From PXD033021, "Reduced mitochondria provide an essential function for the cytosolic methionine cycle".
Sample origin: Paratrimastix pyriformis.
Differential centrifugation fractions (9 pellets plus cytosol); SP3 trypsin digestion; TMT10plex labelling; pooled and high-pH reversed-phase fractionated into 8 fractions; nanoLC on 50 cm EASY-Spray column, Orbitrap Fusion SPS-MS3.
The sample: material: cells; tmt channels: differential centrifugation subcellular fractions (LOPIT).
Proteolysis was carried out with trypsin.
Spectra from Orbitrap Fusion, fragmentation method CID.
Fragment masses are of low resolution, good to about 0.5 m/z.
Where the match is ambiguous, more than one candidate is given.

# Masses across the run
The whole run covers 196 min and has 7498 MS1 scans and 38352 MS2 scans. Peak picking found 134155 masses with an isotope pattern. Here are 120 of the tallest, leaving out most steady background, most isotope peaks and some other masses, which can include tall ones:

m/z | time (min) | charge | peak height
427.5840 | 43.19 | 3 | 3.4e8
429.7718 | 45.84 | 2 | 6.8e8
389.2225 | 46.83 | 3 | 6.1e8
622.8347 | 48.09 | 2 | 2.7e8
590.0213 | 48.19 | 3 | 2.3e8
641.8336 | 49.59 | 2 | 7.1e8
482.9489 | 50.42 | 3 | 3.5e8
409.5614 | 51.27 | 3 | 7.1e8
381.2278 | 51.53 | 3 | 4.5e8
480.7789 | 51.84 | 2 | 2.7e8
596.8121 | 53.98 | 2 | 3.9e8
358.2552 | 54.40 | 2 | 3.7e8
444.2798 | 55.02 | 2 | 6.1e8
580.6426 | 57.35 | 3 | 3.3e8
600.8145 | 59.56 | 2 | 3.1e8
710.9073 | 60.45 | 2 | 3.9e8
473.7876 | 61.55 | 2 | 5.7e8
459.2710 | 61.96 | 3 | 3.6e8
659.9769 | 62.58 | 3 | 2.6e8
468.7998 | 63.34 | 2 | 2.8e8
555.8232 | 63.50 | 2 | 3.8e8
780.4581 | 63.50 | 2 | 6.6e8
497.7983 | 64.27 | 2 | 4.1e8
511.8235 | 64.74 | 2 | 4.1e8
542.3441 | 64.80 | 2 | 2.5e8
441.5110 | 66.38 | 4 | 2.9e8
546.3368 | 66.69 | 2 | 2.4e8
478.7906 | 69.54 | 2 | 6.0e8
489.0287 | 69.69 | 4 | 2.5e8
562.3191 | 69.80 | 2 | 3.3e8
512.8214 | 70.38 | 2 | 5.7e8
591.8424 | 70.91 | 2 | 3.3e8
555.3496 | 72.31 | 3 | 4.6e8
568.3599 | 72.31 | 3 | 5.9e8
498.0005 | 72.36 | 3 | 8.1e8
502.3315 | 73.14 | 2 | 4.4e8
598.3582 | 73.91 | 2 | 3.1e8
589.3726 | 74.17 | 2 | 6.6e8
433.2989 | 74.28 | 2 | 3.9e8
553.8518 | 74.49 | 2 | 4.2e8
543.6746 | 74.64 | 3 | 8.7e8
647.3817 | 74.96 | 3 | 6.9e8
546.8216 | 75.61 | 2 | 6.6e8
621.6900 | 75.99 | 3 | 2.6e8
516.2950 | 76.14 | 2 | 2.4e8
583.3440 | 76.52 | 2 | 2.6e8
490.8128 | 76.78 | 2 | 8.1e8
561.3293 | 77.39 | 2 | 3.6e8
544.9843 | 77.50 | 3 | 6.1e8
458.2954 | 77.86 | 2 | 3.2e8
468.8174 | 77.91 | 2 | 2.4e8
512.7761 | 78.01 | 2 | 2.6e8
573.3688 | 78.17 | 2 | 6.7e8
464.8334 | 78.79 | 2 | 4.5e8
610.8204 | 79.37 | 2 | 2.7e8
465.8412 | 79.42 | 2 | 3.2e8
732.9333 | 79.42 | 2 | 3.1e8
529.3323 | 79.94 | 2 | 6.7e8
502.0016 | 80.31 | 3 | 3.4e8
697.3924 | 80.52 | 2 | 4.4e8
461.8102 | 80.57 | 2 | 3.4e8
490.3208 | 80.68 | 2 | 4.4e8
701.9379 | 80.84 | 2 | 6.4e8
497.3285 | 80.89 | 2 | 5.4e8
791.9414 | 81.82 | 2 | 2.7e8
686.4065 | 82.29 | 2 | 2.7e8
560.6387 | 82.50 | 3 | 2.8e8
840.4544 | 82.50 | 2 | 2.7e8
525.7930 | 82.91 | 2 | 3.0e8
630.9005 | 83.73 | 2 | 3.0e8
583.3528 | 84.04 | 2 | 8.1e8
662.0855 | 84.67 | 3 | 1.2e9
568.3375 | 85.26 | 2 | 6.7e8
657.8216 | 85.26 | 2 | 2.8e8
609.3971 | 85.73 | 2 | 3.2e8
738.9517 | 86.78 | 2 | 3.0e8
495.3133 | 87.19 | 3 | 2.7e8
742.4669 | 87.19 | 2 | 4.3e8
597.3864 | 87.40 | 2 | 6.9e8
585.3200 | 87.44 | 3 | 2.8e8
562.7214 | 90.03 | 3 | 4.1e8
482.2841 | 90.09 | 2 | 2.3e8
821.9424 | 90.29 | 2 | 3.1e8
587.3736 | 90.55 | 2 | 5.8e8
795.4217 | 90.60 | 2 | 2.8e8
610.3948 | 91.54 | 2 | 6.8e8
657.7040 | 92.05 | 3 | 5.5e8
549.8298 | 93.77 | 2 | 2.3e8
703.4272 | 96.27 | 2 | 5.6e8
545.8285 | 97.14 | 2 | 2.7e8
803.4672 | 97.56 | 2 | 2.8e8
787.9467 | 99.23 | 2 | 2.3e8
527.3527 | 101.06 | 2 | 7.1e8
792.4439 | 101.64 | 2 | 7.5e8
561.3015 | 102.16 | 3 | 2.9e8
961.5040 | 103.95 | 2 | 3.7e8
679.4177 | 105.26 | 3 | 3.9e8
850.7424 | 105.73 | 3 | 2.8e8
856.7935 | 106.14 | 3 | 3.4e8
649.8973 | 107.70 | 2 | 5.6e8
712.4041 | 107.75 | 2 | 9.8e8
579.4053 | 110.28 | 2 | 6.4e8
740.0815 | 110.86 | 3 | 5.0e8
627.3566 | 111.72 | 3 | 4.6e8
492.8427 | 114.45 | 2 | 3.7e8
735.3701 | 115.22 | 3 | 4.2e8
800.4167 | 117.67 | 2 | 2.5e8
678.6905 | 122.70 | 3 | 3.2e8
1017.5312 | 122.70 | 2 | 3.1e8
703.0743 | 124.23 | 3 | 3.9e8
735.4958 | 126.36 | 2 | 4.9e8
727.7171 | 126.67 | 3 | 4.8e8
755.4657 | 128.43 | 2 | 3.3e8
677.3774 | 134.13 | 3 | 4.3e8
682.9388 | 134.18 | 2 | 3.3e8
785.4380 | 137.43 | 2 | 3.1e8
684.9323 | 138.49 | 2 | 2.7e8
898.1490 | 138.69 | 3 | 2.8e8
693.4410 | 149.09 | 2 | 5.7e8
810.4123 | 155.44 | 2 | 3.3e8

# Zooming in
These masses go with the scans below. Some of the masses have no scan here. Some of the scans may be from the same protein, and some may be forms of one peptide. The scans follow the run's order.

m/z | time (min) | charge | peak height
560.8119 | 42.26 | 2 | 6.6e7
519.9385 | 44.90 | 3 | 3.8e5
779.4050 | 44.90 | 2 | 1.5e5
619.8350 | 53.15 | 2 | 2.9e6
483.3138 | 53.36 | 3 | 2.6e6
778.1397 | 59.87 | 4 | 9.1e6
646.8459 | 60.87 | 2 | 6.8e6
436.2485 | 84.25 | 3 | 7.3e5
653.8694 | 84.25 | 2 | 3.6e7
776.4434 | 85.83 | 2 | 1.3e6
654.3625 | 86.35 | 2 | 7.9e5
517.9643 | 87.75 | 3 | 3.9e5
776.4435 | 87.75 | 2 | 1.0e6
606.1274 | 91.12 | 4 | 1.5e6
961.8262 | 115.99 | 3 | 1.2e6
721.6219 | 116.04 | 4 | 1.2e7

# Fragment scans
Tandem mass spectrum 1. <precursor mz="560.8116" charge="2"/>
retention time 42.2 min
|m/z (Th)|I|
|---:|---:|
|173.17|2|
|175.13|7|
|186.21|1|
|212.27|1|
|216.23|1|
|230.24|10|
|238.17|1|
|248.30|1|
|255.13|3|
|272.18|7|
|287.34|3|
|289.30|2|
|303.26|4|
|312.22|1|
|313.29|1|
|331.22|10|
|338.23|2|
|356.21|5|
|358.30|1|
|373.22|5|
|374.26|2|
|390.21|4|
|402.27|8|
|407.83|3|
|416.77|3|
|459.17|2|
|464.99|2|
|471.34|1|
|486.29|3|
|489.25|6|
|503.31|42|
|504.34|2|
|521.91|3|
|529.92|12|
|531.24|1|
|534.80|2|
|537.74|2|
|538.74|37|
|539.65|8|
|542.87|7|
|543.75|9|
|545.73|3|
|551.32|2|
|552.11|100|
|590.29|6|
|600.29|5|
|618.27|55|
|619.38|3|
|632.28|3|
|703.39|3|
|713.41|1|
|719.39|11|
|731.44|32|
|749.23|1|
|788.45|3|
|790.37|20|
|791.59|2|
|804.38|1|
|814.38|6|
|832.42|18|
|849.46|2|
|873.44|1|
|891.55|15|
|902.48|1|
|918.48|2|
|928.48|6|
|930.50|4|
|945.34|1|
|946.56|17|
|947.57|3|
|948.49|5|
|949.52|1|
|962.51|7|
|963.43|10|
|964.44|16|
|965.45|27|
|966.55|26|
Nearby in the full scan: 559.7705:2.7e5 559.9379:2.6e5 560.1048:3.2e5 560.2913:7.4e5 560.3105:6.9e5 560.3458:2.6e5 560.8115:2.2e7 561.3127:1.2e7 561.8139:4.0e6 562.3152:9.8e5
Ion assignments:
- y1, 175.13
- y3, 390.21
- y4, 503.31
- y5, 632.28
- y6, 719.39
- y7, 790.37
- b1, 331.22
- b2, 402.27
- b3, 489.25
- b4, 618.27
- b5, 731.44
- b6, 832.42
- b7, 946.56
- y2-NH3, 272.18
- y3-NH3, 373.22
- y4-NH3, 486.29
- b4-H2O, 600.29
- b6-H2O, 814.38
- b7-H2O, 928.48
- a1, 303.26
- a5, 703.39
- a7, 918.48
- prec-H2O++, 552.11
- y4 M+1, 504.34
- b4 M+1, 619.38
- b7 M+1, 947.57
Candidate peptides:
- (+229.16)-TASEITNR	firm

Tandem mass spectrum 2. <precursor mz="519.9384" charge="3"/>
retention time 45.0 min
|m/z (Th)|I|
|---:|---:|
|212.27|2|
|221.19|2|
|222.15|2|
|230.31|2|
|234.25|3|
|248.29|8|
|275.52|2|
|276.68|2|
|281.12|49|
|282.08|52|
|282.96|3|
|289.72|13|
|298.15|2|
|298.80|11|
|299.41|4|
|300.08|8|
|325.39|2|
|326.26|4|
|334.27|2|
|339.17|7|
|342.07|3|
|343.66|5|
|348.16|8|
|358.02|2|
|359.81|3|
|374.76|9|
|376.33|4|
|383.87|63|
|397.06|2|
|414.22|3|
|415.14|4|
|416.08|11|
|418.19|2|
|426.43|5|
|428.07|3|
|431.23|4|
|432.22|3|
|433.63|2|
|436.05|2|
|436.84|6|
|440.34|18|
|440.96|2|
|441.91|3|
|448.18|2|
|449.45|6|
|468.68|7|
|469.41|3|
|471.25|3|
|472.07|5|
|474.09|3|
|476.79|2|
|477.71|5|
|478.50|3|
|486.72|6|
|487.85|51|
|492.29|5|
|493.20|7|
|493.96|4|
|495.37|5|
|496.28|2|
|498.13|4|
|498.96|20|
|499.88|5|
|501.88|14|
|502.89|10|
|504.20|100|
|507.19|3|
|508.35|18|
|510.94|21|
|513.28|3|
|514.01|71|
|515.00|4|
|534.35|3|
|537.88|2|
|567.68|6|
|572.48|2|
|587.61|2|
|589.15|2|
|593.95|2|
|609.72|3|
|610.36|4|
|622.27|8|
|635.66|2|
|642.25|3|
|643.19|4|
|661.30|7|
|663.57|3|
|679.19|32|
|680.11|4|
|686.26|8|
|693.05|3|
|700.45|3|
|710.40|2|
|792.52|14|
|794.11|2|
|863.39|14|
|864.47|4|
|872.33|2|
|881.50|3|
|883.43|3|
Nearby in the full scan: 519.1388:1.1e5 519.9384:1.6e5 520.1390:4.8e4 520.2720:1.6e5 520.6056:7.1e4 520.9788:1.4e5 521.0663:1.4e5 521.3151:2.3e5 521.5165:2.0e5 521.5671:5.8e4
Ion assignments:
- y4, 493.20
- y5, 622.27
- y6, 679.19
- y7, 792.52
- y8, 863.39
- b3, 495.37
- b4++, 298.80
- b5++, 348.16
- b6++, 383.87
- b7++, 440.34
- b6-H2O++, 374.76
- prec-H2O+++, 514.01
- b3 M+1, 496.28
- y6 M+1, 680.11
- y8 M+1, 864.47
Candidate peptides:
- (+229.16)-GAHTVALGEC(+57.02)TGR	firm

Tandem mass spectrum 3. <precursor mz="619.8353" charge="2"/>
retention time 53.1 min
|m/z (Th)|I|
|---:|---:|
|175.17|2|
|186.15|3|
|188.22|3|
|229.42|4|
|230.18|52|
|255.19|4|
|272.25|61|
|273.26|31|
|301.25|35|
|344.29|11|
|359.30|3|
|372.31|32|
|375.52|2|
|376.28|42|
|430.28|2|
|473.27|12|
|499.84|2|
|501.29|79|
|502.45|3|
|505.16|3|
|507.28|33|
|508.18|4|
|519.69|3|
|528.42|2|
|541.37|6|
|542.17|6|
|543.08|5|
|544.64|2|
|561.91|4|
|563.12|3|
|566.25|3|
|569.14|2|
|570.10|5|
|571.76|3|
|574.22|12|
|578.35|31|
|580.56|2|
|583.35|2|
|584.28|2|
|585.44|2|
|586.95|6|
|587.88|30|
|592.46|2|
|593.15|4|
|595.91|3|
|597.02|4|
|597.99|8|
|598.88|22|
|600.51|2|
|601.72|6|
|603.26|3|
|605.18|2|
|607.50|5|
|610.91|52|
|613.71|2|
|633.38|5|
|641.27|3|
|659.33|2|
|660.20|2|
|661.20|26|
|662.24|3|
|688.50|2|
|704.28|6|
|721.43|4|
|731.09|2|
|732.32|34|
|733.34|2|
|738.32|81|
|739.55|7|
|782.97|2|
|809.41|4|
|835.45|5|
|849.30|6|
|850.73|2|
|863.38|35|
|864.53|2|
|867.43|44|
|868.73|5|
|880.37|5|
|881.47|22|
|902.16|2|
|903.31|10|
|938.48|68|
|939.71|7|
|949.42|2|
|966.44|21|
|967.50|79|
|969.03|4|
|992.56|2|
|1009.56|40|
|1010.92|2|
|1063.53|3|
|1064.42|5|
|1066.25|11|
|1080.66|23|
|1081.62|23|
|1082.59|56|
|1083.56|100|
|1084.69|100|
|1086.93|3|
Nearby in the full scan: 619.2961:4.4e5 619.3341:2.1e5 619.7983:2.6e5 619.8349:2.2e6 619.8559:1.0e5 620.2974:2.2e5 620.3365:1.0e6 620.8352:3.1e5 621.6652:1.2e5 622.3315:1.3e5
Ion assignments:
- y1, 376.28
- y2, 507.28
- y3, 578.35
- y4, 738.32
- y5, 867.43
- y6, 938.48
- b1, 301.25
- b2, 372.31
- b3, 501.29
- b4, 661.20
- b5, 732.32
- b6, 863.38
- y1-NH3, 359.30
- y4-NH3, 721.43
- a2, 344.29
- a3, 473.27
- prec-H2O++, 610.91
- b3 M+1, 502.45
- y2 M+1, 508.18
- b4 M+1, 662.24
- b5 M+1, 733.34
- b6 M+1, 864.53
Candidate peptides:
- (+229.16)-AAEC(+57.02)AMK(+229.16)	firm

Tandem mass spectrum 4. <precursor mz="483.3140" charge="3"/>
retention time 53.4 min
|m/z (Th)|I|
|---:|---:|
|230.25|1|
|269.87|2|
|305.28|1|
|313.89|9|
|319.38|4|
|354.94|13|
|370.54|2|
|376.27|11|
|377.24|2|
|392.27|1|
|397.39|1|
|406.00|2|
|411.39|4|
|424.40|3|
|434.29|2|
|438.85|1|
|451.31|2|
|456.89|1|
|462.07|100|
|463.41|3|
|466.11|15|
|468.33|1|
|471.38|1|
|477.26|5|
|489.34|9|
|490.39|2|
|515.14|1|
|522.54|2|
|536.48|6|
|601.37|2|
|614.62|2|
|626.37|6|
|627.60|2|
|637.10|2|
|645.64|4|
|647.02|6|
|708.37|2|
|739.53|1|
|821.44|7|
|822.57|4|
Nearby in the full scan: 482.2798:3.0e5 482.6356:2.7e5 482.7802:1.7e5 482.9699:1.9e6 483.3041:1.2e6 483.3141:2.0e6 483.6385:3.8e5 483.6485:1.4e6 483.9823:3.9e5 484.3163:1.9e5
Ion assignments:
- y1, 376.27
- y4, 601.37
- y6++, 536.48
- b3++, 424.40
- a2, 462.07
Candidate peptides:
- (+229.16)-M(+15.99)LK(+229.16)PGAK(+229.16)	good

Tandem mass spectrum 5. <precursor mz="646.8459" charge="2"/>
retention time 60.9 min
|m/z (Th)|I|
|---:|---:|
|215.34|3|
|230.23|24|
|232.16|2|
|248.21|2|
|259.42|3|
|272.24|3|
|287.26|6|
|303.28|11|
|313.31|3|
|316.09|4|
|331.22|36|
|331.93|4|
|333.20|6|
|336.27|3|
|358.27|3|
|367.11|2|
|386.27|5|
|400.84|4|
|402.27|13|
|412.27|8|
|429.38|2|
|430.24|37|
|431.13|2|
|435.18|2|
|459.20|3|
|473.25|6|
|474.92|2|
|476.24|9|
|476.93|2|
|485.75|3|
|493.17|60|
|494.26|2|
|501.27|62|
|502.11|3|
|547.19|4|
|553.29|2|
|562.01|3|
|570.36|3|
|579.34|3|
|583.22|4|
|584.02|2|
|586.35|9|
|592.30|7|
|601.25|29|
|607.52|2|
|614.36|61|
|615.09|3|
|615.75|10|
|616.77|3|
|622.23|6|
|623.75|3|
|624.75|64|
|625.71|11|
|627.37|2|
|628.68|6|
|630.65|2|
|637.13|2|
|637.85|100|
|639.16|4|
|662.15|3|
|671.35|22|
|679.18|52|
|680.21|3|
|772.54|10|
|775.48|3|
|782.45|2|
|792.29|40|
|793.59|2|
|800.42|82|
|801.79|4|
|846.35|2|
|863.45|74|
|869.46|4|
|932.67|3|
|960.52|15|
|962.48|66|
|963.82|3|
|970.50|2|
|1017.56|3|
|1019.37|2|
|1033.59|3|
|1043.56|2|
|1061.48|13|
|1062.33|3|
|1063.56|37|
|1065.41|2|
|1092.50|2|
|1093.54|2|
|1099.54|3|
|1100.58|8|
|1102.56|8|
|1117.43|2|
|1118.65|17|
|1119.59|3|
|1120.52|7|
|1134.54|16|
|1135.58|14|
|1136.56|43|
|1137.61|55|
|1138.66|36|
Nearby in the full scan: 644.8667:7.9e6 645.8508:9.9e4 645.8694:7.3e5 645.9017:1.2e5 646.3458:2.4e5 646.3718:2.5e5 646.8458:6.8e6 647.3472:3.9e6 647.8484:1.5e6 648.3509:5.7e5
Relative to scan 2, this peptide measures about 265.12 Da lighter. The peaks in common include that scan's y4, y5, y6, y7 and y8.
Ion assignments:
- y2, 232.16
- y3, 333.20
- y4, 493.17
- y5, 622.23
- y6, 679.18
- y7, 792.29
- y8, 863.45
- y9, 962.48
- b1, 331.22
- b2, 430.24
- b3, 501.27
- b4, 614.36
- b5, 671.35
- b6, 800.42
- b7, 960.52
- b8, 1061.48
- b9, 1118.65
- y3-NH3, 316.09
- y4-NH3, 476.24
- y8-NH3, 846.35
- b2-H2O, 412.27
- b6-H2O, 782.45
- b8-H2O, 1043.56
- b9-H2O, 1100.58
- a2, 402.27
- a3, 473.25
- a4, 586.35
- prec-H2O++, 637.85
- b2 M+1, 431.13
- y4 M+1, 494.26
- b3 M+1, 502.11
- y6 M+1, 680.21
- b8 M+1, 1062.33
- b9 M+1, 1119.59
Candidate peptides:
- (+229.16)-TVALGEC(+57.02)TGR	firm

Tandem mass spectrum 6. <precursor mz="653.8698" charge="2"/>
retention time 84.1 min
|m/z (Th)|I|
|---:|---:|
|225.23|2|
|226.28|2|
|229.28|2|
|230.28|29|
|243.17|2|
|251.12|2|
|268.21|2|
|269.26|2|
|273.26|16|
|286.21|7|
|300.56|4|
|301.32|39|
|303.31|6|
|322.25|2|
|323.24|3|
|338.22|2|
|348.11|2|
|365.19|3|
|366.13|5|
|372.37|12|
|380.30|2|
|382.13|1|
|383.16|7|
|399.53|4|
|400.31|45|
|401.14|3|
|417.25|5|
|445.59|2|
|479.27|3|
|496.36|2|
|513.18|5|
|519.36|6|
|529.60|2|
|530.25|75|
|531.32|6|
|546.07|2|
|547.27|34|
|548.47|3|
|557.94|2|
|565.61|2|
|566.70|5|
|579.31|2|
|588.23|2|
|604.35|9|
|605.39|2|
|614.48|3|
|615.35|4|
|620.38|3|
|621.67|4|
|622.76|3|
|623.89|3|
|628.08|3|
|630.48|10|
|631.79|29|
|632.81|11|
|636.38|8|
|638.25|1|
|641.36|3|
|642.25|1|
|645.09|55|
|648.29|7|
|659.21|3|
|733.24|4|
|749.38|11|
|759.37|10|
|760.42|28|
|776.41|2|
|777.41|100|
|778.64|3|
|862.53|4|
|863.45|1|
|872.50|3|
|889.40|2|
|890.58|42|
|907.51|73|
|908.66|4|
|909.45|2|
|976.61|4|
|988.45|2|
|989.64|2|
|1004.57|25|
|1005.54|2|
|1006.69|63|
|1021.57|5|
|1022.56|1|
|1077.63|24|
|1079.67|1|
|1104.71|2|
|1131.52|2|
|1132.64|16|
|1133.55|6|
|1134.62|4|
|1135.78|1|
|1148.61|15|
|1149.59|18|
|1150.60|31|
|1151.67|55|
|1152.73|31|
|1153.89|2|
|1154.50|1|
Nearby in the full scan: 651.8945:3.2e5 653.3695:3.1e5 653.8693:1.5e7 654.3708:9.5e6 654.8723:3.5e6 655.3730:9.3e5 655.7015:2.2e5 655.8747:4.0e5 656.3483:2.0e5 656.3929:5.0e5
Ion assignments:
- y2, 303.31
- y3, 417.25
- y4, 530.25
- y6, 760.42
- y7, 907.51
- y8, 1006.69
- b1, 301.32
- b2, 400.31
- b3, 547.27
- b5, 777.41
- b6, 890.58
- b7, 1004.57
- b8, 1132.64
- y2-NH3, 286.21
- y5-H2O, 641.36
- y7-H2O, 889.40
- b4-H2O, 630.48
- b5-H2O, 759.37
- b6-H2O, 872.50
- a1, 273.26
- a2, 372.37
- a3, 519.36
- a4, 620.38
- a5, 749.38
- a6, 862.53
- a7, 976.61
- prec-H2O++, 645.09
- b2 M+1, 401.14
- y4 M+1, 531.32
- y7 M+1, 908.66
- b7 M+1, 1005.54
- b8 M+1, 1133.55
Candidate peptides:
- (+229.16)-AVFTELNQR	firm

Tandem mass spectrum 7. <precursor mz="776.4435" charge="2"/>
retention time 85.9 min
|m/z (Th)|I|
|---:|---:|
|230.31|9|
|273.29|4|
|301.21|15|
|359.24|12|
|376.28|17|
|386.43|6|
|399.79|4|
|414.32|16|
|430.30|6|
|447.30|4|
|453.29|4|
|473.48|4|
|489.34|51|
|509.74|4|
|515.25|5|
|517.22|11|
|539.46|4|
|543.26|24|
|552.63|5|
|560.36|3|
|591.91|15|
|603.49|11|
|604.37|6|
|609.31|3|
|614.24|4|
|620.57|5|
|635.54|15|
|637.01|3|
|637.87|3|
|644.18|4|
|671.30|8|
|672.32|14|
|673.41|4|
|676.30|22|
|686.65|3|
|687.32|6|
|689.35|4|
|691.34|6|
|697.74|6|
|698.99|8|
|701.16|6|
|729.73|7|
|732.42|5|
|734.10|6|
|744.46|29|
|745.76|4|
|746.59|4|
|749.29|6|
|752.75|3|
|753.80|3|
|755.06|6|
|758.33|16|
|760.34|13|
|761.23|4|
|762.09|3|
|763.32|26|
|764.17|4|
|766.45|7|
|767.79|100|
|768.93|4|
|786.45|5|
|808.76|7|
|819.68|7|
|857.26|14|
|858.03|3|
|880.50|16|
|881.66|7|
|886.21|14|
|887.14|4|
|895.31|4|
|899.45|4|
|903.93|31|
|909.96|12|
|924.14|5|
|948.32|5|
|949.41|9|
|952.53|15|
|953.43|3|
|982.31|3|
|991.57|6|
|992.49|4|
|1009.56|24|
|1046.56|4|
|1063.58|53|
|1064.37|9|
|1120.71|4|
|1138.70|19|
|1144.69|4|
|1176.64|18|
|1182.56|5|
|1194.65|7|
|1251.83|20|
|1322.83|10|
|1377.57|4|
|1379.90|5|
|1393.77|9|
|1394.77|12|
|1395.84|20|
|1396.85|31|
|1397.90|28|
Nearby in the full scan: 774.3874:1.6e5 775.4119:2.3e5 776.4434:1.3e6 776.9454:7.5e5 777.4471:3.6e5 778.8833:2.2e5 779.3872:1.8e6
Ion assignments:
- y1, 376.28
- y2, 489.34
- y3, 603.49
- y4, 766.45
- y5, 880.50
- y6, 1009.56
- y7, 1138.70
- y8, 1251.83
- b1, 301.21
- b2, 414.32
- b3, 543.26
- b4, 672.32
- b5, 786.45
- b6, 949.41
- b7, 1063.58
- b8, 1176.64
- y1-NH3, 359.24
- y6-H2O, 991.57
- b7-NH3, 1046.56
- a1, 273.29
- a3, 515.25
- prec-H2O++, 767.79
- b4 M+1, 673.41
- y5 M+1, 881.66
Candidate peptides:
- (+229.16)-ALEQ(+0.98)NYNLK(+229.16)	fair
- (+229.16)-ALEQN(+0.98)YNLK(+229.16)	speculative
Localization is not certain.

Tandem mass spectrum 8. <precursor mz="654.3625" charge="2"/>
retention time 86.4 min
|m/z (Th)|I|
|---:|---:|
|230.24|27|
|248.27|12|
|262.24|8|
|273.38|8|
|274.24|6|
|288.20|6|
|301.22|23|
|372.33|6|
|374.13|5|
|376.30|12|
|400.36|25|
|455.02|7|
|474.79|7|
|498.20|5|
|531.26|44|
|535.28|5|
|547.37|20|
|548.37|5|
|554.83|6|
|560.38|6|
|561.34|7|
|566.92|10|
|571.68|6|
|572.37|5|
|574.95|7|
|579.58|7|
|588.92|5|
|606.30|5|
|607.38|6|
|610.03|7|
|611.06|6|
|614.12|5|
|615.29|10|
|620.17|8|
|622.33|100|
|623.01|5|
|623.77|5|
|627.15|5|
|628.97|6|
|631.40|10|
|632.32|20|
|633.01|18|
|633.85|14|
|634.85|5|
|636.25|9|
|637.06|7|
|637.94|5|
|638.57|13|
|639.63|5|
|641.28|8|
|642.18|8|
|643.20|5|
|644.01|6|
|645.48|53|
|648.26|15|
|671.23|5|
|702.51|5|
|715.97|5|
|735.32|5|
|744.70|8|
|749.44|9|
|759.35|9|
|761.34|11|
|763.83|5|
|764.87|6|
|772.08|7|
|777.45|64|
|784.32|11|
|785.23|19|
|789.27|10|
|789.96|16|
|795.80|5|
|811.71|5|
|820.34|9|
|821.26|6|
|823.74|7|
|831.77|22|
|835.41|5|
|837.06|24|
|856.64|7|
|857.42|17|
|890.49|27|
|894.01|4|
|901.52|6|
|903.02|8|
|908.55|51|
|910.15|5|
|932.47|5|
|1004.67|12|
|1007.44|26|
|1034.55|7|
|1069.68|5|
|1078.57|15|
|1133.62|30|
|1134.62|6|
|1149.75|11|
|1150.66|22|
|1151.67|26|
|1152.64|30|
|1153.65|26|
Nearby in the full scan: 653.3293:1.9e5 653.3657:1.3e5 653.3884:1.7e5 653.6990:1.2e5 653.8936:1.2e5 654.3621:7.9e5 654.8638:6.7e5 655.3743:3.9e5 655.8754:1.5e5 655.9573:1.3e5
Compared with scan 6, the neutral mass is about 0.99 Da heavier. The peaks in common include that scan's b1, b2, b3, b5, b6 and b7.
Ion assignments:
- y4, 531.26
- y6, 761.34
- y7, 908.55
- y8, 1007.44
- b1, 301.22
- b2, 400.36
- b3, 547.37
- b4, 648.26
- b5, 777.45
- b6, 890.49
- b7, 1004.67
- b8, 1133.62
- b5-H2O, 759.35
- a2, 372.33
- a5, 749.44
- prec-H2O++, 645.48
- b3 M+1, 548.37
- b8 M+1, 1134.62
Candidate peptides:
- (+229.16)-AVFTELNQ(+0.98)R	firm

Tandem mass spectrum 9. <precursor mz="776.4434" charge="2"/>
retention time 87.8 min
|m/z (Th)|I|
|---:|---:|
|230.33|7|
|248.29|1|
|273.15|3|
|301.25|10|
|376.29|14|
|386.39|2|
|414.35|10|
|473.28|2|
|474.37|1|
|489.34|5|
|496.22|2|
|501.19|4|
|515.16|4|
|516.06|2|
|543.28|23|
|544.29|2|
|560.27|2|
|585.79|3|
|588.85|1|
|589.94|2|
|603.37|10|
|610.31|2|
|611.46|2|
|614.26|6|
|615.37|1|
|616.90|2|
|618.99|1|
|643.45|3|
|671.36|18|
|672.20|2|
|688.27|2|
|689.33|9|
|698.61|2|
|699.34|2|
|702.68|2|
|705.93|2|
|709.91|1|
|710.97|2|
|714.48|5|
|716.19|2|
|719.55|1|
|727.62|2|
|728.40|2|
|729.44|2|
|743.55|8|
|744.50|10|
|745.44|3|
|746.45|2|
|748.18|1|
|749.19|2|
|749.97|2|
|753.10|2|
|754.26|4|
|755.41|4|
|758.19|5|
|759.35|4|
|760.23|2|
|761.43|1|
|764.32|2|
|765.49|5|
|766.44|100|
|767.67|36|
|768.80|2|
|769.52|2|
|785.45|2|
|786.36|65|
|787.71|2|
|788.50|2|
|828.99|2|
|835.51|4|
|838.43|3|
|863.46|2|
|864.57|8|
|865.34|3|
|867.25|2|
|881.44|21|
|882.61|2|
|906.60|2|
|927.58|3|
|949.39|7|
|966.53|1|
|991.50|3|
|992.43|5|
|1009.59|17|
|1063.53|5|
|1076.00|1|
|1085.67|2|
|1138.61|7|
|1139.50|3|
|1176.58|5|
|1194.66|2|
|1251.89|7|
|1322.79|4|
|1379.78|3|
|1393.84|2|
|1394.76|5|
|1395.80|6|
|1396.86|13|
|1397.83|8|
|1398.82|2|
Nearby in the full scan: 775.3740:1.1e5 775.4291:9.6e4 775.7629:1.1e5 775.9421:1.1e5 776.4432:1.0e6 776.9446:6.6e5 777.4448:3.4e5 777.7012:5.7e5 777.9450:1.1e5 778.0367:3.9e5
Ion assignments:
- y1, 376.29
- y2, 489.34
- y3, 603.37
- y4, 766.44
- y5, 881.44
- y6, 1009.59
- y7, 1138.61
- b1, 301.25
- b2, 414.35
- b3, 543.28
- b4, 671.36
- b5, 786.36
- b6, 949.39
- b7, 1063.53
- b8, 1176.58
- y5-H2O, 863.46
- y6-H2O, 991.50
- y6-NH3, 992.43
- a1, 273.15
- a2, 386.39
- b3 M+1, 544.29
- b4 M+1, 672.20
- y5 M+1, 882.61
- y7 M+1, 1139.50
Candidate peptides:
- (+229.16)-ALEQN(+0.98)YNLK(+229.16)	firm

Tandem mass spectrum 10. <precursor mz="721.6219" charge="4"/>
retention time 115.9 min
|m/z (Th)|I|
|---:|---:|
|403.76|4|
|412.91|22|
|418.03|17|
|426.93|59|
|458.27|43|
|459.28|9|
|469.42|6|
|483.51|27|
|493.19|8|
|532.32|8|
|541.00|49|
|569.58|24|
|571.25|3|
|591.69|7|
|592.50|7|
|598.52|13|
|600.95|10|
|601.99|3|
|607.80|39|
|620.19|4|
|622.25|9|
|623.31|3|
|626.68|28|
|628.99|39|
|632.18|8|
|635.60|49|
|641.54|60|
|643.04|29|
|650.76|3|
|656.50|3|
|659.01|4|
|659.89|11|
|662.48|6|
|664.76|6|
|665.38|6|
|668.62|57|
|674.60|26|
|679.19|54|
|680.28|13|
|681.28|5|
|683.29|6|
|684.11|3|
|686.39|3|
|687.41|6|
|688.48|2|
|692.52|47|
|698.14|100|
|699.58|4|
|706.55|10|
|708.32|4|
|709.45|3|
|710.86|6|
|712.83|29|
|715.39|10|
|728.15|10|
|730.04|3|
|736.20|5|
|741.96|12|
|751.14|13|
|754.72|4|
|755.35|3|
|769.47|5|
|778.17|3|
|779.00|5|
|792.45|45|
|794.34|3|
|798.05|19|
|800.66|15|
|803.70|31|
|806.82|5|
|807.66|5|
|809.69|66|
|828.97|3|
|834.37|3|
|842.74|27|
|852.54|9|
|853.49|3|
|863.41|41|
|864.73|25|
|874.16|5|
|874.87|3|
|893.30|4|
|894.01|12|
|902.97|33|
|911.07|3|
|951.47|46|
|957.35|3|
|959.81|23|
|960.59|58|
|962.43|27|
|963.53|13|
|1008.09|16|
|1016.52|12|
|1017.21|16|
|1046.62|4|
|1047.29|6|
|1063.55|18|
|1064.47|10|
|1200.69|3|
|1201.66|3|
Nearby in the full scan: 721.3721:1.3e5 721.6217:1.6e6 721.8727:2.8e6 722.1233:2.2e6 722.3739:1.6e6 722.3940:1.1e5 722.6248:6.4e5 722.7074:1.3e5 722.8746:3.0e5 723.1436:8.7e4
Relative to scan 2, this peptide measures about 1325.67 Da heavier. Shared peaks include that scan's y4, y5, y6, y7 and y8.
Ion assignments:
- y4, 493.19
- y5, 622.25
- y6, 679.19
- y7, 792.45
- y8, 863.41
- y9, 962.43
- y10, 1063.55
- y11, 1200.69
- y11++, 600.95
- y13++, 664.76
- y15++, 751.14
- y16++, 800.66
- y19++, 959.81
- y20++, 1016.52
- y24+++, 809.69
- b2, 458.27
- b6, 852.54
- b6++, 426.93
- b7++, 483.51
- b8++, 541.00
- b9++, 569.58
- b10++, 643.04
- b11++, 692.52
- b12++, 728.15
- b15++, 842.74
- b16++, 911.07
- b16+++, 607.80
- b17+++, 641.54
- b18+++, 674.60
- b19+++, 698.14
- y15-H2O++, 741.96
- b5 or y14++, 715.39
- b14-H2O++ or b22+++, 798.05
- b2 M+1, 459.28
- y5 M+1, 623.31
- y6 M+1, 680.28
- b6 M+1, 853.49
- y9 M+1, 963.53
- y10 M+1, 1064.47
Candidate peptides:
- (+229.16)-IDLGSHIDGFVATGAHTVALGEC(+57.02)TGR	firm

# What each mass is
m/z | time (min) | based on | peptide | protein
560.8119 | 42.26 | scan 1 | (+229.16)-TASEITNR | ERBB-3 BINDING PROTEIN 1 (A0ABQ8UAZ9)
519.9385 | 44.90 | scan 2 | (+229.16)-GAHTVALGEC(+57.02)TGR | ERBB-3 BINDING PROTEIN 1 (A0ABQ8UAZ9)
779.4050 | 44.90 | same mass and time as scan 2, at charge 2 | (+229.16)-GAHTVALGEC(+57.02)TGR | ERBB-3 BINDING PROTEIN 1 (A0ABQ8UAZ9)
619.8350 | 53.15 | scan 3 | (+229.16)-AAEC(+57.02)AMK(+229.16) | ERBB-3 BINDING PROTEIN 1 (A0ABQ8UAZ9)
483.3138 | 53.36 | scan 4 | (+229.16)-M(+15.99)LK(+229.16)PGAK(+229.16) | ERBB-3 BINDING PROTEIN 1 (A0ABQ8UAZ9)
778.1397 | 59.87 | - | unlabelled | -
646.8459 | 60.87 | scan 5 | (+229.16)-TVALGEC(+57.02)TGR | ERBB-3 BINDING PROTEIN 1 (A0ABQ8UAZ9)
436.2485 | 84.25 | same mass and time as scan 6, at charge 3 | (+229.16)-AVFTELNQR | ERBB-3 BINDING PROTEIN 1 (A0ABQ8UAZ9)
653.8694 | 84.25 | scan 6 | (+229.16)-AVFTELNQR | ERBB-3 BINDING PROTEIN 1 (A0ABQ8UAZ9)
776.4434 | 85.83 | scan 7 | (+229.16)-ALEQ(+0.98)NYNLK(+229.16) (site uncertain) | ERBB-3 BINDING PROTEIN 1 (A0ABQ8UAZ9)
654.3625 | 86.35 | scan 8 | (+229.16)-AVFTELNQ(+0.98)R | ERBB-3 BINDING PROTEIN 1 (A0ABQ8UAZ9)
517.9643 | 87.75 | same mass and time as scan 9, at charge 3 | (+229.16)-ALEQN(+0.98)YNLK(+229.16) | ERBB-3 BINDING PROTEIN 1 (A0ABQ8UAZ9)
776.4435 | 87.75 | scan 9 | (+229.16)-ALEQN(+0.98)YNLK(+229.16) | ERBB-3 BINDING PROTEIN 1 (A0ABQ8UAZ9)
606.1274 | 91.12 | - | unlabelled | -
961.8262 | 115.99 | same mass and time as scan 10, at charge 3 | (+229.16)-IDLGSHIDGFVATGAHTVALGEC(+57.02)TGR | ERBB-3 BINDING PROTEIN 1 (A0ABQ8UAZ9)
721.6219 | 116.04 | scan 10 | (+229.16)-IDLGSHIDGFVATGAHTVALGEC(+57.02)TGR | ERBB-3 BINDING PROTEIN 1 (A0ABQ8UAZ9)

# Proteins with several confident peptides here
- Scans 1, 2, 3, 4, 5, 6, 7, 8, 9 and 10: 8 peptides of ERBB-3 BINDING PROTEIN 1 (PAPYR_8289, A0ABQ8UAZ9). These scans cover residues 99-106, 192-217, 228-241, 327-335 and 341-349 of its 466 residues.